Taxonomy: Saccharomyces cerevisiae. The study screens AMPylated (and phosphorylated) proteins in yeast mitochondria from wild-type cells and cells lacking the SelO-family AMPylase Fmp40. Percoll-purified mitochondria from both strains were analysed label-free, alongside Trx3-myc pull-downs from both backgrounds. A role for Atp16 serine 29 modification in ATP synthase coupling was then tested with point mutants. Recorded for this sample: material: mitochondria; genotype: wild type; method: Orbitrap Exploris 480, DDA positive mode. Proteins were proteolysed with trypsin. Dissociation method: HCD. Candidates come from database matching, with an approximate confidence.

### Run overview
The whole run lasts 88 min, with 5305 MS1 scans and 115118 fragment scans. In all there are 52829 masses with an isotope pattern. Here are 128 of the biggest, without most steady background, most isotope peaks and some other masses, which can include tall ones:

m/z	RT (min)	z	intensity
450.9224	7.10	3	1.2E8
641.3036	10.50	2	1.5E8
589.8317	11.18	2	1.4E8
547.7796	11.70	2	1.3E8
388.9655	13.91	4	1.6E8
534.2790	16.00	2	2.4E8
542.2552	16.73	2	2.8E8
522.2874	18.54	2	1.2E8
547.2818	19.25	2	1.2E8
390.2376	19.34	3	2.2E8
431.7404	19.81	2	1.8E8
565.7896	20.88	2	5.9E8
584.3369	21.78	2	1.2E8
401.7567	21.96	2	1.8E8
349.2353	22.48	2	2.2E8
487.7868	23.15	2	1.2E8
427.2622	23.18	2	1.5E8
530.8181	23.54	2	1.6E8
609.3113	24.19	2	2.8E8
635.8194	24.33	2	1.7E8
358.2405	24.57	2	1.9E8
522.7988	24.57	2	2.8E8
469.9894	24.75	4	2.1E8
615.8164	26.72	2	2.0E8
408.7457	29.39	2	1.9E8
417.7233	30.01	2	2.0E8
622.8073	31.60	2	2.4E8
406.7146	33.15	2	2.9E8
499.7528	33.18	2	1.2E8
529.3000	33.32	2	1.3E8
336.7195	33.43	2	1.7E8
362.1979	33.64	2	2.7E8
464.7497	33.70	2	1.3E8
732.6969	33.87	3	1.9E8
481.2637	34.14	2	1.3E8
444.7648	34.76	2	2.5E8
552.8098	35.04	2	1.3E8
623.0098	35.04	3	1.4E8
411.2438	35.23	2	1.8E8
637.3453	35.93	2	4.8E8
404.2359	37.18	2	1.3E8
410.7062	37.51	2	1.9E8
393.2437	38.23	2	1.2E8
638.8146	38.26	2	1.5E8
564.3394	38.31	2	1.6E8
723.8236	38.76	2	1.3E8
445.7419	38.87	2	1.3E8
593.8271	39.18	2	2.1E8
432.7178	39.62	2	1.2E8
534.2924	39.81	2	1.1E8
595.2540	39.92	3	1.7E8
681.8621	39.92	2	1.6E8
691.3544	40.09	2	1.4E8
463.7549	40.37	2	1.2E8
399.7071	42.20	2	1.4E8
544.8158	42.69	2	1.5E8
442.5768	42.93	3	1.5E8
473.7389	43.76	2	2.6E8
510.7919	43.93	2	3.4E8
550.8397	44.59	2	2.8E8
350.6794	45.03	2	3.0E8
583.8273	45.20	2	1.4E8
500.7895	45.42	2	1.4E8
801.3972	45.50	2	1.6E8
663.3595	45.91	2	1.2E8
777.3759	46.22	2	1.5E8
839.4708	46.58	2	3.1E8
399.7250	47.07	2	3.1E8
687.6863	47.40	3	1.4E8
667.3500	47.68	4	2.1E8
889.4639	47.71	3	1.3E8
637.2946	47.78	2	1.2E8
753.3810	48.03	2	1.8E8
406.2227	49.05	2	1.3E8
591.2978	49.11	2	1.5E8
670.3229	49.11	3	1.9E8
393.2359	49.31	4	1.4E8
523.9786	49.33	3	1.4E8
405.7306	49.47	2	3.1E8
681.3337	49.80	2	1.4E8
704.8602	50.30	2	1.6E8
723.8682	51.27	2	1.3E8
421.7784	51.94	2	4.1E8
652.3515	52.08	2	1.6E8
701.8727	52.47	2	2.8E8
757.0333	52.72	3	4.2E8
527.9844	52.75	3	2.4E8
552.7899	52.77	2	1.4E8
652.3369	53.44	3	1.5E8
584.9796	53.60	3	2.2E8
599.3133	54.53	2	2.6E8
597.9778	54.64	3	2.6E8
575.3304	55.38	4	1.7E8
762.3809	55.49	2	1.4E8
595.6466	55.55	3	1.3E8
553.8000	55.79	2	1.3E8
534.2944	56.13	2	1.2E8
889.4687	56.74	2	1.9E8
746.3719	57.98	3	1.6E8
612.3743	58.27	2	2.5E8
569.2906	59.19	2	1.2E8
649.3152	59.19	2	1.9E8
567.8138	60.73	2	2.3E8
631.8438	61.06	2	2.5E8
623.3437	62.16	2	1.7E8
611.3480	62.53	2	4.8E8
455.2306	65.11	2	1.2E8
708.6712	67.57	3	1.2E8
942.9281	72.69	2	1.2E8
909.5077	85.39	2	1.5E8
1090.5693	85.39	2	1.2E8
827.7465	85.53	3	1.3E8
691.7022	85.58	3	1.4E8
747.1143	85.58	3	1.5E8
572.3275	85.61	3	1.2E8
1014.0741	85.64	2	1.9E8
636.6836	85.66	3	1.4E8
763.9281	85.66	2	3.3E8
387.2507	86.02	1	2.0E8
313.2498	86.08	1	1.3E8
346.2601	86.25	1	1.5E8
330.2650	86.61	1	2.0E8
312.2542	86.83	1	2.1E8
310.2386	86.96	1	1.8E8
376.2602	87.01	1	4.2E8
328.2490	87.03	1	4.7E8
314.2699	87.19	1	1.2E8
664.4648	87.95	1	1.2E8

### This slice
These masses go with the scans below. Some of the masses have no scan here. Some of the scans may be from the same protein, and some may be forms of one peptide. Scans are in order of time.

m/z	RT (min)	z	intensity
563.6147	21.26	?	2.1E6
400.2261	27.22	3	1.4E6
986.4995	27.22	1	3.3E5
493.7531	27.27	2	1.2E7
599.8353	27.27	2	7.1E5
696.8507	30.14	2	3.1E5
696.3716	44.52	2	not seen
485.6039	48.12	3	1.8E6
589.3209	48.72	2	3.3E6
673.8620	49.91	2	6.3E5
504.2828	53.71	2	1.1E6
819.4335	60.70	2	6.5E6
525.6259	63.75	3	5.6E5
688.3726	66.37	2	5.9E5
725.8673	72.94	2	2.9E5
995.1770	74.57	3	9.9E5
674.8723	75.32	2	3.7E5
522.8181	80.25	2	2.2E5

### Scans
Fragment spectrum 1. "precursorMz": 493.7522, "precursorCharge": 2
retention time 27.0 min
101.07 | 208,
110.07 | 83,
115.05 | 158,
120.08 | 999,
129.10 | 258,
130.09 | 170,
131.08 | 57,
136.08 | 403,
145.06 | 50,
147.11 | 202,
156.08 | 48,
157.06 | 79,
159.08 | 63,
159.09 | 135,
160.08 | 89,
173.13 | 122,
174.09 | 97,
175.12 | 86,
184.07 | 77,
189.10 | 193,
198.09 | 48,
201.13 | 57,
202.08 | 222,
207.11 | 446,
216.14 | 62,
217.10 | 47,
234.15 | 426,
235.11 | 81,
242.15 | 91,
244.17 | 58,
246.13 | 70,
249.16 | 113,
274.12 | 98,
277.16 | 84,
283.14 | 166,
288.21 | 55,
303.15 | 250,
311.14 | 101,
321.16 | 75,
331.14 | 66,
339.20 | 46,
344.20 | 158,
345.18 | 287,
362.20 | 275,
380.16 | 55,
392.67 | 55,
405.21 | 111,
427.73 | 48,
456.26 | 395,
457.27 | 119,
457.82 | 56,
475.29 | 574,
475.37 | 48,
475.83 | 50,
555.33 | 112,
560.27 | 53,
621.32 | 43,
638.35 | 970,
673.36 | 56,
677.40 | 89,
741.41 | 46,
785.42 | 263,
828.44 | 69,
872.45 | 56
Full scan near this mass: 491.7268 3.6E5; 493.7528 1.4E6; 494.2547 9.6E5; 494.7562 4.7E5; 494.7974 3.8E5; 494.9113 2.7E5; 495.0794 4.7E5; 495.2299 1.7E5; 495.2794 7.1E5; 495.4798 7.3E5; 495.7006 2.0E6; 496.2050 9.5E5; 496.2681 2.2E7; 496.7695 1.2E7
Peak annotations:
  147.11 y1 +K
  234.15 y2 +S
  362.20 y3 +Q
  475.29 y4 +L
  638.35 y5 +Y
  785.42 y6 +F
  872.45 y7 +S
  115.05 b2 +GG
  202.08 b3 +S
  129.10 y1-H2O
  130.09 y1-NH3
  216.14 y2-H2O
  344.20 y3-H2O
  345.18 y3-NH3
  621.32 y5-NH3
  427.73 y7-H2O^2
  184.07 b3-H2O
  331.14 b4-H2O
  174.09 a3
  145.06 internal GS
  207.11 internal SF-CO
  217.10 internal SF-H2O
  235.11 internal SF
  242.15 internal LQ
  249.16 internal YL-CO
  277.16 internal YL
  283.14 internal FY-CO
  311.14 internal FY
  405.21 internal YLQ
  101.07 Q immonium
  120.08 F immonium
  136.08 Y immonium
Call: GGSFYLQSK
Est. probability: 0.99
Source protein: Mitochondrial import inner membrane translocase subunit TIM16 (PAM16, P42949)
Probable second peptide in the scan: SASWVPPSR/2 at m/z 493.76, with b2 159.08, y1 175.12, y4 456.26, y5 555.33, y6 741.41, y7 828.44

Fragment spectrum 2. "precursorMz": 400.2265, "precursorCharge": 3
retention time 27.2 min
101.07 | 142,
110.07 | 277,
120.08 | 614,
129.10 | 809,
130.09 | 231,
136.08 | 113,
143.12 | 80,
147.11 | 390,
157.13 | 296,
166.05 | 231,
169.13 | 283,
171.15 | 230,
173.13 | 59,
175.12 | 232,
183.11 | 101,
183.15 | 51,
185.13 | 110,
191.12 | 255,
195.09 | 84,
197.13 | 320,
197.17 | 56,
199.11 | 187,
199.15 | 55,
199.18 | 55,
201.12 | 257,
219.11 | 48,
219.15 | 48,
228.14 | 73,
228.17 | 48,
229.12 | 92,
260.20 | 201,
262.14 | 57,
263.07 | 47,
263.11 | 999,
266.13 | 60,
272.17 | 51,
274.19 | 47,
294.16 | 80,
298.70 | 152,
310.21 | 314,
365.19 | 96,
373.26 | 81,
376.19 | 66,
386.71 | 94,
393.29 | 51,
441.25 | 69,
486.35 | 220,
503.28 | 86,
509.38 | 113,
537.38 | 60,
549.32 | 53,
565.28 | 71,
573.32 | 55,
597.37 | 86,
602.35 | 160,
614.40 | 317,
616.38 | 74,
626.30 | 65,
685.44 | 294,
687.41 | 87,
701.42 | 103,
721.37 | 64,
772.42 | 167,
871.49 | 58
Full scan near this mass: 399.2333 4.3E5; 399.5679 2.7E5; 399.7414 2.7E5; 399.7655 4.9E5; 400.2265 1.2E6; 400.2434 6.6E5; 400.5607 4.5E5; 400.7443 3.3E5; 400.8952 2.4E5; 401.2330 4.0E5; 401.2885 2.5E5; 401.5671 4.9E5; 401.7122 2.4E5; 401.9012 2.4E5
Peak annotations:
  147.11 y1 +K
  260.20 y2 +I
  503.28 y5 +AGD
  616.38 y6 +I
  687.41 y7 +A
  441.25 y9^2 +GH
  219.11 b2 +AF
  129.10 y1-H2O
  130.09 y1-NH3
  191.12 a2
  266.13 internal GHA
  294.16 internal VGH
  365.19 internal VGHA
  110.07 H immonium
  120.08 F immonium
Call: AFVGHAIAGDIK
Est. probability: 0.99
Source protein: Uncharacterized protein YDR514C (YDR514C, Q04408)
Probable second peptide in the scan: LAQLVVR/2 at m/z 399.76, with y1 175.12, b2 185.13, y2 274.19, y3 373.26, y4 486.35, y5 614.40, y6 685.44

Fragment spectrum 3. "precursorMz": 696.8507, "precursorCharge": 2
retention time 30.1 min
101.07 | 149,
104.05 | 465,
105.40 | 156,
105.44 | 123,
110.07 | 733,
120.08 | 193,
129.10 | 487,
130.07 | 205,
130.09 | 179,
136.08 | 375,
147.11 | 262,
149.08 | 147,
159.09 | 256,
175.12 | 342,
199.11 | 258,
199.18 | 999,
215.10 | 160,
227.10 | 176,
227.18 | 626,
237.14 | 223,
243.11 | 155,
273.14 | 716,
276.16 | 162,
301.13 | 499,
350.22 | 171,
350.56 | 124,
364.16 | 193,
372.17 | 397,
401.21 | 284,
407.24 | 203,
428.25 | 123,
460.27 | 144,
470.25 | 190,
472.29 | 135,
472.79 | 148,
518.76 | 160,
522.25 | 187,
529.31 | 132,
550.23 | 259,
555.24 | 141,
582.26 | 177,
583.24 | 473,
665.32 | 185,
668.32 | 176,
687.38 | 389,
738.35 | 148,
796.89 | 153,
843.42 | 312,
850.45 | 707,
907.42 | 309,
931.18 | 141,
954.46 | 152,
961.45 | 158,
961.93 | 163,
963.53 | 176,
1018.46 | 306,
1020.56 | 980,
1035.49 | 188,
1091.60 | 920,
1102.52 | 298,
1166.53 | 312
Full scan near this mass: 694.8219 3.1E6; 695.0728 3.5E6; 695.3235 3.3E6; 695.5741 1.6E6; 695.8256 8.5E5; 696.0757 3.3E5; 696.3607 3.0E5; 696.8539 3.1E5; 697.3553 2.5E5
Peak annotations:
  147.11 y1 +K
  407.24 y3 +M(ox)L
  665.32 y5 +EE
  907.42 y7 +NQ
  1035.49 y8 +Q
  1166.53 y9 +M
  227.18 b2 +LL
  129.10 y1-H2O
  130.09 y1-NH3
  843.42 y7-CH4SO
  1018.46 y8-NH3
  1102.52 y9-CH4SO
  199.18 a2
  101.07 Q immonium
  104.05 M immonium
Call: LLMQNQEEM(ox)LK
Est. probability: 0.99
Source protein: ADP,ATP carrier protein 1 (AAC1, P04710)

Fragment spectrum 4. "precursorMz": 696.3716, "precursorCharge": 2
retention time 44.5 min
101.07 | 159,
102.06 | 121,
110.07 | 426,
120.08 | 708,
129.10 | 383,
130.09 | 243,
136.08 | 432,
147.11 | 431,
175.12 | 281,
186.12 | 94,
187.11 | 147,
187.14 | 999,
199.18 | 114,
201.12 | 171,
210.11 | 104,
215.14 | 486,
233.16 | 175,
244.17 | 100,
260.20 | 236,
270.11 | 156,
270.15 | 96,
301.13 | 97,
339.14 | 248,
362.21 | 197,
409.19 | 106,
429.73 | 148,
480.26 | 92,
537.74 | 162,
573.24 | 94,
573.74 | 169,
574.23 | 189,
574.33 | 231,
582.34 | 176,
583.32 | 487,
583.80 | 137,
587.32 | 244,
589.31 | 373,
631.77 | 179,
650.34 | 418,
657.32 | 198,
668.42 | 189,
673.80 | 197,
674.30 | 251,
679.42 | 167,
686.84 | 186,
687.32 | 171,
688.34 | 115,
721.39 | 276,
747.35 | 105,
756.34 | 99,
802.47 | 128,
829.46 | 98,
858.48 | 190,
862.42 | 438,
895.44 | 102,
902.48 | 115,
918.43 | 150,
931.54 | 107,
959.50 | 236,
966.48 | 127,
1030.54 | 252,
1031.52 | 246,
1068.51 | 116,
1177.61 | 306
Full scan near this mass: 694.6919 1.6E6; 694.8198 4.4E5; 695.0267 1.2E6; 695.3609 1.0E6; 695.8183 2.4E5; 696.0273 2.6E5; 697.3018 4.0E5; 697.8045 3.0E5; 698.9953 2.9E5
Peak annotations:
  147.11 y1 +K
  260.20 y2 +L
  574.33 y5 +GQE
  721.39 y6 +F
  429.73 y7^2 +H
  959.50 y8 +T
  480.26 y8^2
  1030.54 y9 +A
  1177.61 y10 +F
  589.31 y10^2
  215.14 b2 +TL
  362.21 b3 +F
  129.10 y1-H2O
  130.09 y1-NH3
  187.14 a2
  101.07 Q immonium
  102.06 E immonium
  110.07 H immonium
  120.08 F immonium
Call: TLFATHFGQELK
Est. probability: 0.99
Source protein: DNA mismatch repair protein MSH1, mitochondrial (MSH1, P25846)

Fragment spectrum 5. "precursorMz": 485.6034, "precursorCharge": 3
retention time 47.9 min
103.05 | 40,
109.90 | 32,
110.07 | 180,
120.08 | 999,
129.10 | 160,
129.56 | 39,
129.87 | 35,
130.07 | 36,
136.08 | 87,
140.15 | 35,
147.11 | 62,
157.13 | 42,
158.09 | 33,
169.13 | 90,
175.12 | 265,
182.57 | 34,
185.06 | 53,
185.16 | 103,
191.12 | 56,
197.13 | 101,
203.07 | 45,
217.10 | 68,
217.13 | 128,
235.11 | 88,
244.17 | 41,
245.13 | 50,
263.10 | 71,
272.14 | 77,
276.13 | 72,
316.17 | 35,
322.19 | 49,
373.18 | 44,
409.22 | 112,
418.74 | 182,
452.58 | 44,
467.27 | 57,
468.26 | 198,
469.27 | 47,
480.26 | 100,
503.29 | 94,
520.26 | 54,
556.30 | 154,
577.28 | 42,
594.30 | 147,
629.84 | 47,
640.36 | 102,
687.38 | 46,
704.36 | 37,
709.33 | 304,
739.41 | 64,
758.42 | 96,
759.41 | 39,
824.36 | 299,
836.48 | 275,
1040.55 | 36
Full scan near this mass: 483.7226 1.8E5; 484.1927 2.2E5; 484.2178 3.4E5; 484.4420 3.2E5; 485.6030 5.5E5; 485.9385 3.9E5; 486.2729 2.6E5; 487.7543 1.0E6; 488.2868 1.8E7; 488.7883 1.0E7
Peak annotations:
  175.12 y1 +R
  503.29 y4 +QLS
  640.36 y5 +H
  836.48 y7 +PV
  418.74 y7^2
  1040.55 y9 +GF
  556.30 y10^2 +A
  629.84 y11^2 +F
  452.58 y12^3 +P
  197.13 b2 +VP
  158.09 y1-NH3
  169.13 a2
  217.13 internal PF-CO
  245.13 internal PF
  276.13 internal FAG
  316.17 internal PFA
  373.18 internal PFAG
  520.26 internal PFAGF
  110.07 H immonium
  120.08 F immonium
Call: VPFAGFPVHQLSR
Est. probability: 0.99
Source protein: DNA mismatch repair protein MSH1, mitochondrial (MSH1, P25846)

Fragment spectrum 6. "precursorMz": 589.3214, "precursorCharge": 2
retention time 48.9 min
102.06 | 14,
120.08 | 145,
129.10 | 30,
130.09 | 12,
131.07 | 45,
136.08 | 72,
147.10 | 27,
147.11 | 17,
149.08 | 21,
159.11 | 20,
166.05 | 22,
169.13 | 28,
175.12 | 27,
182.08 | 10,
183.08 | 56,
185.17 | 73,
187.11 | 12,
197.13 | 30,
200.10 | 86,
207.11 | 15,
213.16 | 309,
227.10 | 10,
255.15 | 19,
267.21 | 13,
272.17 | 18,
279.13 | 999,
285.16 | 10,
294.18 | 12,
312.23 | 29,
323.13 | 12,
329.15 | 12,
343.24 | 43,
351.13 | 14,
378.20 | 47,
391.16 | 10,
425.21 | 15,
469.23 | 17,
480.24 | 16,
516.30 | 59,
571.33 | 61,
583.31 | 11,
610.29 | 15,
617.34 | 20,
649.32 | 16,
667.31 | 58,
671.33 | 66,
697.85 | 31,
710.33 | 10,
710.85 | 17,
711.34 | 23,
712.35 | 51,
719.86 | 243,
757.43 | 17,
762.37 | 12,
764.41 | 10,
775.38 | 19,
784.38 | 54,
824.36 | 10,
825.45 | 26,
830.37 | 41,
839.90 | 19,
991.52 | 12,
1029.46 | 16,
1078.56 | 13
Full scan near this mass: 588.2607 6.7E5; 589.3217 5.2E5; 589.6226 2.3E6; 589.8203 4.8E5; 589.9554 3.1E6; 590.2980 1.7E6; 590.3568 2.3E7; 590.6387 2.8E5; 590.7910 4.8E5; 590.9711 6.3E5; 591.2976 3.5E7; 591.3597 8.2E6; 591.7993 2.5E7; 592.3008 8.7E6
Peak annotations:
  147.11 y1 +K
  343.24 y3 +PV
  571.33 y5 +PM
  757.43 y7 +SV
  991.52 y9 +SF
  1078.56 y10 +S
  187.11 b2 +VS
  129.10 y1-H2O
  130.09 y1-NH3
  159.11 a2
  120.08 F immonium
Call: VSSFSVPMPVK
Est. probability: 0.90
Source protein: Sorting assembly machinery 35 kDa subunit (SAM35, P14693)

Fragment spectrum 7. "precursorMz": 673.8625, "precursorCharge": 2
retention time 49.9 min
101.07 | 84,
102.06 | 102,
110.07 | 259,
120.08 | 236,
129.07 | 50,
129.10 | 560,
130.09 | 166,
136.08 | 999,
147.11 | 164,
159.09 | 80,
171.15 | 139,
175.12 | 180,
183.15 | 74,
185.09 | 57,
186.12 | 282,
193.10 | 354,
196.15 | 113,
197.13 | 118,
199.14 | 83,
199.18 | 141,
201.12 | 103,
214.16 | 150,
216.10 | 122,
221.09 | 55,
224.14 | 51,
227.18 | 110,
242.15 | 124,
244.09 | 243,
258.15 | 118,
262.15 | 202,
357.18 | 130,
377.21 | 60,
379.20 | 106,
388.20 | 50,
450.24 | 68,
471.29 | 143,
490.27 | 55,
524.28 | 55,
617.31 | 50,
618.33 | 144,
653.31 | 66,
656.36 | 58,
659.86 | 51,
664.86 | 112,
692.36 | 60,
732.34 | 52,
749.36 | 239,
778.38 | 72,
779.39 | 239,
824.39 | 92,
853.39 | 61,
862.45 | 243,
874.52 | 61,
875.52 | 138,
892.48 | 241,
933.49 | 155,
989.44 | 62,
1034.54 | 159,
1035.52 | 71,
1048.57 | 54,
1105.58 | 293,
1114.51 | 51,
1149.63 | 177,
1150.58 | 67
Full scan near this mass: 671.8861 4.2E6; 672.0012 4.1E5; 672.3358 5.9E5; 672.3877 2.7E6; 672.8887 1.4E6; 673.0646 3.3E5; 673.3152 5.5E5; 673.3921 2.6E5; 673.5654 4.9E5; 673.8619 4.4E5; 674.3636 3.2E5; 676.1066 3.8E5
Peak annotations:
  175.12 y1 +R
  262.15 y2 +S
  490.27 y4 +ID
  618.33 y5 +Q
  749.36 y6 +M
  862.45 y7 +I
  933.49 y8 +A
  1034.54 y9 +T
  1105.58 y10 +A
  242.15 b2 +QL
  732.34 y6-NH3
  224.14 b2-H2O
  101.07 a1
  214.16 a2
  664.86 p-H2O^2
  357.18 internal QID
Call: QLATAIMQIDSR
Est. probability: 0.99
Source protein: DNA mismatch repair protein MSH1, mitochondrial (MSH1, P25846)

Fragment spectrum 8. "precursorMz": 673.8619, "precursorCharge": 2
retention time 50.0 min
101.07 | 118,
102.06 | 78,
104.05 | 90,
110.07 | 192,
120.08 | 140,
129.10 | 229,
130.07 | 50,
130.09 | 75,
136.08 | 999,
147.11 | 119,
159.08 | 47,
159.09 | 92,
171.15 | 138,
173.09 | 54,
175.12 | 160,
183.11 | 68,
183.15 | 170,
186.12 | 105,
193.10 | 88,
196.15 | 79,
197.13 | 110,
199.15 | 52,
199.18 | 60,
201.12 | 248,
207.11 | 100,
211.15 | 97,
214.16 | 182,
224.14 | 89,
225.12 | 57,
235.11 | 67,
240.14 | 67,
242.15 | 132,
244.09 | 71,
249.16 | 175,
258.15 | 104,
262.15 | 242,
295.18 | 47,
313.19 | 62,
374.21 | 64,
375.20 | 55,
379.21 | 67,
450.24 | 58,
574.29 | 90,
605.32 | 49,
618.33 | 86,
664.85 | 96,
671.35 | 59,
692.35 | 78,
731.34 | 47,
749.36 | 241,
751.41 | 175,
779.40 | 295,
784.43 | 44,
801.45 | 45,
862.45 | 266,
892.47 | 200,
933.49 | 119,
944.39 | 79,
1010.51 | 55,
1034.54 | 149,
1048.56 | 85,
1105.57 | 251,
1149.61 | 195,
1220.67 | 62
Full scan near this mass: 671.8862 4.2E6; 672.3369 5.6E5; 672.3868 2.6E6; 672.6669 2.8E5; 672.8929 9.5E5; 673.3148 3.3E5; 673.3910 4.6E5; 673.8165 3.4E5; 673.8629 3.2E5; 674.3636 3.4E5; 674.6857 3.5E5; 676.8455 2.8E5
The same precursor as scan 7 and at about the same time. Recurring here: scan 7's y1, y2, y5, y6, y7, y8, y9 and y10.
Peak annotations:
  175.12 y1 +R
  262.15 y2 +S
  618.33 y5 +QID
  749.36 y6 +M
  862.45 y7 +I
  933.49 y8 +A
  1034.54 y9 +T
  1105.57 y10 +A
  242.15 b2 +QL
  313.19 b3 +A
  224.14 b2-H2O
  225.12 b2-NH3
  295.18 b3-H2O
  101.07 a1
  214.16 a2
  664.85 p-H2O^2
  104.05 M immonium
Call: QLATAIMQIDSR
Est. probability: 0.99
Source protein: DNA mismatch repair protein MSH1, mitochondrial (MSH1, P25846)

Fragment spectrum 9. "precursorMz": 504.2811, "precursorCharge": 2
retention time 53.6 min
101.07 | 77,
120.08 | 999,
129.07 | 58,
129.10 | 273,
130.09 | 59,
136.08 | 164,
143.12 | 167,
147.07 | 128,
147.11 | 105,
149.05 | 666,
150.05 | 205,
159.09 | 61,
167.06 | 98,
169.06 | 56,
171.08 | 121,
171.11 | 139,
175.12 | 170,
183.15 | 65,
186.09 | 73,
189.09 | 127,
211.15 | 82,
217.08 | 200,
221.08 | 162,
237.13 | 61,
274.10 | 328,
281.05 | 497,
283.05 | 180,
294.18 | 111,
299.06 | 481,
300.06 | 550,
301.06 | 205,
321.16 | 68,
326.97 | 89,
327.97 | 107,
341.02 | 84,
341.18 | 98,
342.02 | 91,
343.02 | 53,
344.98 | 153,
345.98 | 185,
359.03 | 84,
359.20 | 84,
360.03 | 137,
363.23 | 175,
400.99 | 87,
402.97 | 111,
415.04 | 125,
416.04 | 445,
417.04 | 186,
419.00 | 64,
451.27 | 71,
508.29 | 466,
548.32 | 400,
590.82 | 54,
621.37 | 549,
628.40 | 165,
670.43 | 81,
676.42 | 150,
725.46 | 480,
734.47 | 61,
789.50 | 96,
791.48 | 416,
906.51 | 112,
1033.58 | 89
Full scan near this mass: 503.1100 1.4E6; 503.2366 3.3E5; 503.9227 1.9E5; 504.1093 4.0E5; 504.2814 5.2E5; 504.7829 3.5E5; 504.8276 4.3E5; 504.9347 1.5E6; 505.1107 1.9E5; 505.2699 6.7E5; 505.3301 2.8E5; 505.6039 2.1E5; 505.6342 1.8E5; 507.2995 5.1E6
Peak annotations:
  175.12 y1 +R
  451.27 y3 +LY
  508.29 y4 +G
  621.37 y5 +L
  734.47 y6 +L
  791.48 y7 +G
  906.51 y8 +D
  217.08 b2 +TD
  274.10 b3 +G
  321.16 y2-NH3
  189.09 a2
  136.08 Y immonium
Call: TDGLLGLYR
Est. probability: 0.99
Source protein: ADP,ATP carrier protein 1 (AAC1, P04710)

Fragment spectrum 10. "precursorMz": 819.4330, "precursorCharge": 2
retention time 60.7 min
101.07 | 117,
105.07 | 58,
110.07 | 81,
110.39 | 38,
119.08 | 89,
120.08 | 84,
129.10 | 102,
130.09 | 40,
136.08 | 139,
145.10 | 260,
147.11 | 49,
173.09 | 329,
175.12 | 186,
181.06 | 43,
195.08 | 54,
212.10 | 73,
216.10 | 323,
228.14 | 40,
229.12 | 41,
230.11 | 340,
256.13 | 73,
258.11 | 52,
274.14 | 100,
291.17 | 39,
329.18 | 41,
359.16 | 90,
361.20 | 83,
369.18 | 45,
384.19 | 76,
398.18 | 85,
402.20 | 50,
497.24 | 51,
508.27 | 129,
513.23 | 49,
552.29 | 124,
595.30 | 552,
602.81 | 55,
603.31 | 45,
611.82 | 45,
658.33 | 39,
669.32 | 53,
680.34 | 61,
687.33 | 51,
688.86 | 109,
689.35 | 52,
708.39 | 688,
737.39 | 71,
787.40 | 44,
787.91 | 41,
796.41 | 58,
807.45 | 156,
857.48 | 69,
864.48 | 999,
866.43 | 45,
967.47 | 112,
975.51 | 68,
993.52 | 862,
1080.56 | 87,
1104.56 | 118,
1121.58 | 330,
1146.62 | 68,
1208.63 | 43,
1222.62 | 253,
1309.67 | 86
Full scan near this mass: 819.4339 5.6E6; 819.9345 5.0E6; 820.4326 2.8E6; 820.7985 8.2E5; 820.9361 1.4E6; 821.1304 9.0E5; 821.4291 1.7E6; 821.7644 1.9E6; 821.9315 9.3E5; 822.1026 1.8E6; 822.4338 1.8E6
Peak annotations:
  147.11 y1 +K
  737.39 y6
  866.43 y7 +E
  967.47 y8 +T
  1080.56 y9 +L
  1208.63 y10 +Q
  1309.67 y11 +T
  216.10 b2 +SQ
  329.18 b3 +I
  129.10 y1-H2O
  130.09 y1-NH3
  101.07 Q immonium
  120.08 F immonium
Call: SQITQLTESLNFEK
Est. probability: 0.90
Source protein: DNA mismatch repair protein MSH1, mitochondrial (MSH1, P25846)

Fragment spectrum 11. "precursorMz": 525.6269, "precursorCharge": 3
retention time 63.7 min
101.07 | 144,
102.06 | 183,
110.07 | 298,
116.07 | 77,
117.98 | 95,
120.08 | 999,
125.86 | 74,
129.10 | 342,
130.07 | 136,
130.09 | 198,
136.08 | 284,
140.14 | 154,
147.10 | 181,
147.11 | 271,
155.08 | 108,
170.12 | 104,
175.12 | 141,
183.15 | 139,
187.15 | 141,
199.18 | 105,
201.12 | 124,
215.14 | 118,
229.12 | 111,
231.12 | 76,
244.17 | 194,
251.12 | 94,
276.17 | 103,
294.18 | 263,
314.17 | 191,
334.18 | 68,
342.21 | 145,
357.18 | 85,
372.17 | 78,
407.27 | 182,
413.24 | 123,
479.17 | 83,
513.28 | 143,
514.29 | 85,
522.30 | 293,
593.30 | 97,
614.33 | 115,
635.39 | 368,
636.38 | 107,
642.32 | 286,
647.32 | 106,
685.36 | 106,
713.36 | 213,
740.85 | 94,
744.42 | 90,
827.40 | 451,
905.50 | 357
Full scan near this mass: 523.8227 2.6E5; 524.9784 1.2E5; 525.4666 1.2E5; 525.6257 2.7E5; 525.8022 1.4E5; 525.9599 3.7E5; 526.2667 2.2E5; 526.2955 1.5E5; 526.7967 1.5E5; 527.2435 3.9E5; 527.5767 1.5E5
Peak annotations:
  147.11 y1 +K
  294.18 y2 +F
  407.27 y3 +L
  522.30 y4 +D
  635.39 y5 +I
  513.28 b4
  642.32 b5 +E
  713.36 b6 +A
  357.18 b6^2
  827.40 b7 +N
  129.10 y1-H2O
  130.09 y1-NH3
  614.33 a5
  201.12 internal ID-CO
  229.12 internal ID
  342.21 internal IID
  102.06 E immonium
  120.08 F immonium
Call: IRNEEANIIDLFK
Est. probability: 0.99
Source protein: DNA mismatch repair protein MSH1, mitochondrial (MSH1, P25846)

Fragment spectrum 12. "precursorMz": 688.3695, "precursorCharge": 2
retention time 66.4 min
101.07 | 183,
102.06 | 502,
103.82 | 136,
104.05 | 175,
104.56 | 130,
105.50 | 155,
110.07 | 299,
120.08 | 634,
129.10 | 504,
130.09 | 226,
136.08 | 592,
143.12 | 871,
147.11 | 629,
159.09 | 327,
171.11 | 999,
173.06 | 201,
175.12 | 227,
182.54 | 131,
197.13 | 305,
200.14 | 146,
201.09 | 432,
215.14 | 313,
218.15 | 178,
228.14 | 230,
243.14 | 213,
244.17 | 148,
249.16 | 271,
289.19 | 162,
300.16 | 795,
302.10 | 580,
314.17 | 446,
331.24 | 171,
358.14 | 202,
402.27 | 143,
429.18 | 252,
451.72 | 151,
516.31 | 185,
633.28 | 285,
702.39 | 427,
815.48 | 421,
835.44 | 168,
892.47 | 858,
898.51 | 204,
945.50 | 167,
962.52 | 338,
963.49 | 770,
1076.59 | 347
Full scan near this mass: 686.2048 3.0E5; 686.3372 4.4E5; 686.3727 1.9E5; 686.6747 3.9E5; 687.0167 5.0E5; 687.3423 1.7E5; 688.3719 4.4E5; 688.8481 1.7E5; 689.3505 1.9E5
Peak annotations:
  147.11 y1 +K
  331.24 y3 +AL
  835.44 y7
  892.47 y8 +G
  963.49 y9 +A
  1076.59 y10 +L
  171.11 b2 +VA
  300.16 b3 +E
  129.10 y1-H2O
  130.09 y1-NH3
  945.50 y9-H2O
  143.12 a2
  201.09 internal AE
  215.14 internal EL-CO
  243.14 internal EL
  314.17 internal AEL
  358.14 internal PME
  429.18 internal PMEA
  102.06 E immonium
  104.05 M immonium
  120.08 F immonium
Call: VAELAGFPMEALK
Est. probability: 0.99
Source protein: DNA mismatch repair protein MSH1, mitochondrial (MSH1, P25846)

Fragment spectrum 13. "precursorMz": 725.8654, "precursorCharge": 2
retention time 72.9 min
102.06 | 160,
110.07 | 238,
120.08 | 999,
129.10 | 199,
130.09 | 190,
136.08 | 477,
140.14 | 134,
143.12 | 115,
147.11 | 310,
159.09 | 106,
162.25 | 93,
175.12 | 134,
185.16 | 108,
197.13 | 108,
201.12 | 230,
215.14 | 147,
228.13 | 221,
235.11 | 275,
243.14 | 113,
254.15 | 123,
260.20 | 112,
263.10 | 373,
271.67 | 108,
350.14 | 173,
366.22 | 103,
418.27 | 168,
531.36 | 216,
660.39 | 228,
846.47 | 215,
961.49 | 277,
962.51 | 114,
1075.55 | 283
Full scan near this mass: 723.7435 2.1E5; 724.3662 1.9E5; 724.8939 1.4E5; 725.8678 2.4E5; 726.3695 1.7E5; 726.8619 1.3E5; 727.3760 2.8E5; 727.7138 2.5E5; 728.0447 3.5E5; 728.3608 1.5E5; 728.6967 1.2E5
Peak annotations:
  147.11 y1 +K
  260.20 y2 +I
  418.27 y4 +GT
  531.36 y5 +I
  660.39 y6 +E
  846.47 y7 +W
  961.49 y8 +D
  1075.55 y9 +N
  263.10 b2 +FD
  129.10 y1-H2O
  130.09 y1-NH3
  235.11 a2
  197.13 internal TI-H2O
  215.14 internal TI
  228.13 internal IN
  102.06 E immonium
  120.08 F immonium
  159.09 W immonium
Call: FDINDWEIGTIK
Est. probability: 0.99
Source protein: Protein translocation protein SEC63 (SEC63, P14906)

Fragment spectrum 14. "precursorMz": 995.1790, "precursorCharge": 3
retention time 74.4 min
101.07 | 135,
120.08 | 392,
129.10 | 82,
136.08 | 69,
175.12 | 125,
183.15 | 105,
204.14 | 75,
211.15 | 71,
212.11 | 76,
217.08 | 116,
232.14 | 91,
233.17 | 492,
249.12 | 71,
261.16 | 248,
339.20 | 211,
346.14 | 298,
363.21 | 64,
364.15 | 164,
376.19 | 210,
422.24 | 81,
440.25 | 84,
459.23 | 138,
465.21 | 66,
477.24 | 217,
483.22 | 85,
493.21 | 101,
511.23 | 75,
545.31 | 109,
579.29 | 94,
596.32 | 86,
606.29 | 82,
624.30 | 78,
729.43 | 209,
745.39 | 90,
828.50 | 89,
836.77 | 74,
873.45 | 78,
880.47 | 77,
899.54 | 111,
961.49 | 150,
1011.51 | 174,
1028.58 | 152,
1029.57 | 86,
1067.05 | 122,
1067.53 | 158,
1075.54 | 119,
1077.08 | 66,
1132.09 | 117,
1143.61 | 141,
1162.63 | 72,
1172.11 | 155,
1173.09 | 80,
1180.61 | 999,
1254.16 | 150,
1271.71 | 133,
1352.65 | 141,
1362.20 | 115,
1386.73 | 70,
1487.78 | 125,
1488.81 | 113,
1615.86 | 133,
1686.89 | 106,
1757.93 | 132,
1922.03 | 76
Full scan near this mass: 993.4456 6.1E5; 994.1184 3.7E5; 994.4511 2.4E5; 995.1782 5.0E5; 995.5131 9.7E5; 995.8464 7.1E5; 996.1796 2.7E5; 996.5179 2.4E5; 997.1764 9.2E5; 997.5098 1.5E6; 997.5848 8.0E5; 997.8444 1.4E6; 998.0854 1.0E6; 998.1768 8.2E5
Peak annotations:
  175.12 y1 +R
  545.31 y4 +EIQ
  729.43 y6 +AL
  828.50 y7 +V
  899.54 y8 +A
  1028.58 y9 +E
  1143.61 y10 +D
  1271.71 y11 +K
  1386.73 y12 +D
  1487.78 y13 +T
  1615.86 y14 +Q
  1686.89 y15 +A
  1757.93 y16 +A
  1011.51 y18^2 +TY
  1075.54 y19^2 +Q
  1132.09 y20^2 +L
  1180.61 y21^2 +P
  1254.16 y22^2 +F
  1362.20 y24^2 +DT
  261.16 b2 +IF
  376.19 b3 +D
  477.24 b4 +T
  624.30 b5 +F
  1067.05 y19-NH3^2
  1172.11 y21-NH3^2
  459.23 b4-H2O
  606.29 b5-H2O
  233.17 a2
  596.32 a5
  183.15 internal PL-CO
  211.15 internal PL
  217.08 internal DT
  249.12 internal TF
  339.20 internal PLQ
  346.14 internal FDT-H2O
  364.15 internal FDT
  440.25 internal PLQT
  511.23 internal FDTF
  101.07 Q immonium
  120.08 F immonium
  136.08 Y immonium
Call: IFDTFPLQTYAAQTDKDEAVALEIQR
Est. probability: 0.99
Source protein: Sorting assembly machinery 35 kDa subunit (SAM35, P14693)

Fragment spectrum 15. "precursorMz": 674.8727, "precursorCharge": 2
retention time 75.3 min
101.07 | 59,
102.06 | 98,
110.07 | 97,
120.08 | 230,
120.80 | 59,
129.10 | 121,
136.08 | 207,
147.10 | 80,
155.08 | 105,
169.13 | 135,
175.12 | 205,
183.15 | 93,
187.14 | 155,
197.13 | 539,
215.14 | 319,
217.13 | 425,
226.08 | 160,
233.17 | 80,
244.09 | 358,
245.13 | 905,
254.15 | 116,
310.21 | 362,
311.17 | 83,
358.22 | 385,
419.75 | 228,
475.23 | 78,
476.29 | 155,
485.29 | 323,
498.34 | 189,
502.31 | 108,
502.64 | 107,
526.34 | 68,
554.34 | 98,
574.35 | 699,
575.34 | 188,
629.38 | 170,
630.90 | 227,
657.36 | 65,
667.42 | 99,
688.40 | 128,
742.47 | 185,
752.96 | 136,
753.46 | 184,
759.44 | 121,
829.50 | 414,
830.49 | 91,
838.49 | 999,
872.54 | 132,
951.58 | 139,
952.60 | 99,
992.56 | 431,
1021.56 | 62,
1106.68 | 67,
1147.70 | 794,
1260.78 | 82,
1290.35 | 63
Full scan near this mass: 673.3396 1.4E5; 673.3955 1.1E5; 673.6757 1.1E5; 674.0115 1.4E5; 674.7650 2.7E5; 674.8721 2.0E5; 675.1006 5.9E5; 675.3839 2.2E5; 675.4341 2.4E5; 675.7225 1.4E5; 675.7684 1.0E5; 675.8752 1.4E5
Peak annotations:
  175.12 y1 +R
  498.34 y4 +PII
  629.38 y5 +M
  742.47 y6 +L
  829.50 y7 +S
  992.56 y8 +Y
  244.09 b2 +EN
  226.08 b2-H2O
  102.06 a1
  136.08 Y immonium
Call: ENIYSLMPIIR
Est. probability: 0.99
Source protein: Uncharacterized protein YDR514C (YDR514C, Q04408)

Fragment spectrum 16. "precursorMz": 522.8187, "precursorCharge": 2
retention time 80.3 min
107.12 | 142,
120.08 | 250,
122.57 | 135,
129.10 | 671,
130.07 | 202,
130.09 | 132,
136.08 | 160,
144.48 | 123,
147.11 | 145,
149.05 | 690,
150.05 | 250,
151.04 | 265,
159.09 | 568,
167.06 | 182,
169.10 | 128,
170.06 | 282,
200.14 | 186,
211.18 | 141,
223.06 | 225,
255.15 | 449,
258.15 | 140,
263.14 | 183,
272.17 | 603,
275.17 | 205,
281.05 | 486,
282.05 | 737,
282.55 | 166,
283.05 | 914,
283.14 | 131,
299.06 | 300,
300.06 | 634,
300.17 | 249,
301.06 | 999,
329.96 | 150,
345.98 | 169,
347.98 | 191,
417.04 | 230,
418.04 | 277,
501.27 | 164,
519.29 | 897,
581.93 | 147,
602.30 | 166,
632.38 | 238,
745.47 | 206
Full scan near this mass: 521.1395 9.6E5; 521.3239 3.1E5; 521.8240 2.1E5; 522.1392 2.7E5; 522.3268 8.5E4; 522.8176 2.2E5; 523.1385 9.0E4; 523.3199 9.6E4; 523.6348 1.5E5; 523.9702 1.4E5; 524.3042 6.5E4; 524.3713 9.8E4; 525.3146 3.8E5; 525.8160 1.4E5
Peak annotations:
  147.11 y1 +K
  275.17 y2 +Q
  519.29 y4 +PF
  632.38 y5 +L
  745.47 y6 +L
  300.17 b2 +WL
  129.10 y1-H2O
  130.09 y1-NH3
  258.15 y2-NH3
  272.17 a2
  120.08 F immonium
  159.09 W immonium
Call: WLLLPFQK
Est. probability: 0.99
Source protein: MIOREX complex component 11 (MRX11, Q03079)

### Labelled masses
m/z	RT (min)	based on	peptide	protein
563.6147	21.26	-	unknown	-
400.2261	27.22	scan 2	AFVGHAIAGDIK	YDR514C
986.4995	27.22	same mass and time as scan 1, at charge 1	GGSFYLQSK	PAM16
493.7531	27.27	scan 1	GGSFYLQSK	PAM16
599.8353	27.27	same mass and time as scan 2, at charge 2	AFVGHAIAGDIK	YDR514C
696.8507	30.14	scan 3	LLMQNQEEM(ox)LK	AAC1
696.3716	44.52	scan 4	TLFATHFGQELK	MSH1
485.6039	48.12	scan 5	VPFAGFPVHQLSR	MSH1
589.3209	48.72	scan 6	VSSFSVPMPVK	SAM35
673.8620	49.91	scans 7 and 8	QLATAIMQIDSR	MSH1
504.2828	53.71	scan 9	TDGLLGLYR	AAC1
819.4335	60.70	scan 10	SQITQLTESLNFEK	MSH1
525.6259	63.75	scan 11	IRNEEANIIDLFK	MSH1
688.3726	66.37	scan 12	VAELAGFPMEALK	MSH1
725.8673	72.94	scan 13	FDINDWEIGTIK	SEC63
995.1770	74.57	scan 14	IFDTFPLQTYAAQTDKDEAVALEIQR	SAM35
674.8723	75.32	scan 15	ENIYSLMPIIR	YDR514C
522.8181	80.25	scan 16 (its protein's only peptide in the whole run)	WLLLPFQK	MRX11 (rests on one peptide)

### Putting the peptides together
- Scans 2 and 15: 2 peptides of Uncharacterized protein YDR514C (YDR514C, Q04408). These scans cover residues 228-238 and 301-312 of its 483 residues.
- Scans 3 and 9: 2 peptides of ADP,ATP carrier protein 1 (AAC1, P04710). These scans cover residues 39-49 and 174-182 of its 309 residues.
- Scans 4, 5, 7, 8, 10, 11 and 12: 6 peptides of DNA mismatch repair protein MSH1, mitochondrial (MSH1, P25846). These scans cover residues 134-146, 357-368, 495-508, 674-686, 880-891 and 940-952 of its 959 residues.
- Scans 6 and 14: 2 peptides of Sorting assembly machinery 35 kDa subunit (SAM35, P14693). These scans cover residues 2-12 and 14-39 of its 329 residues.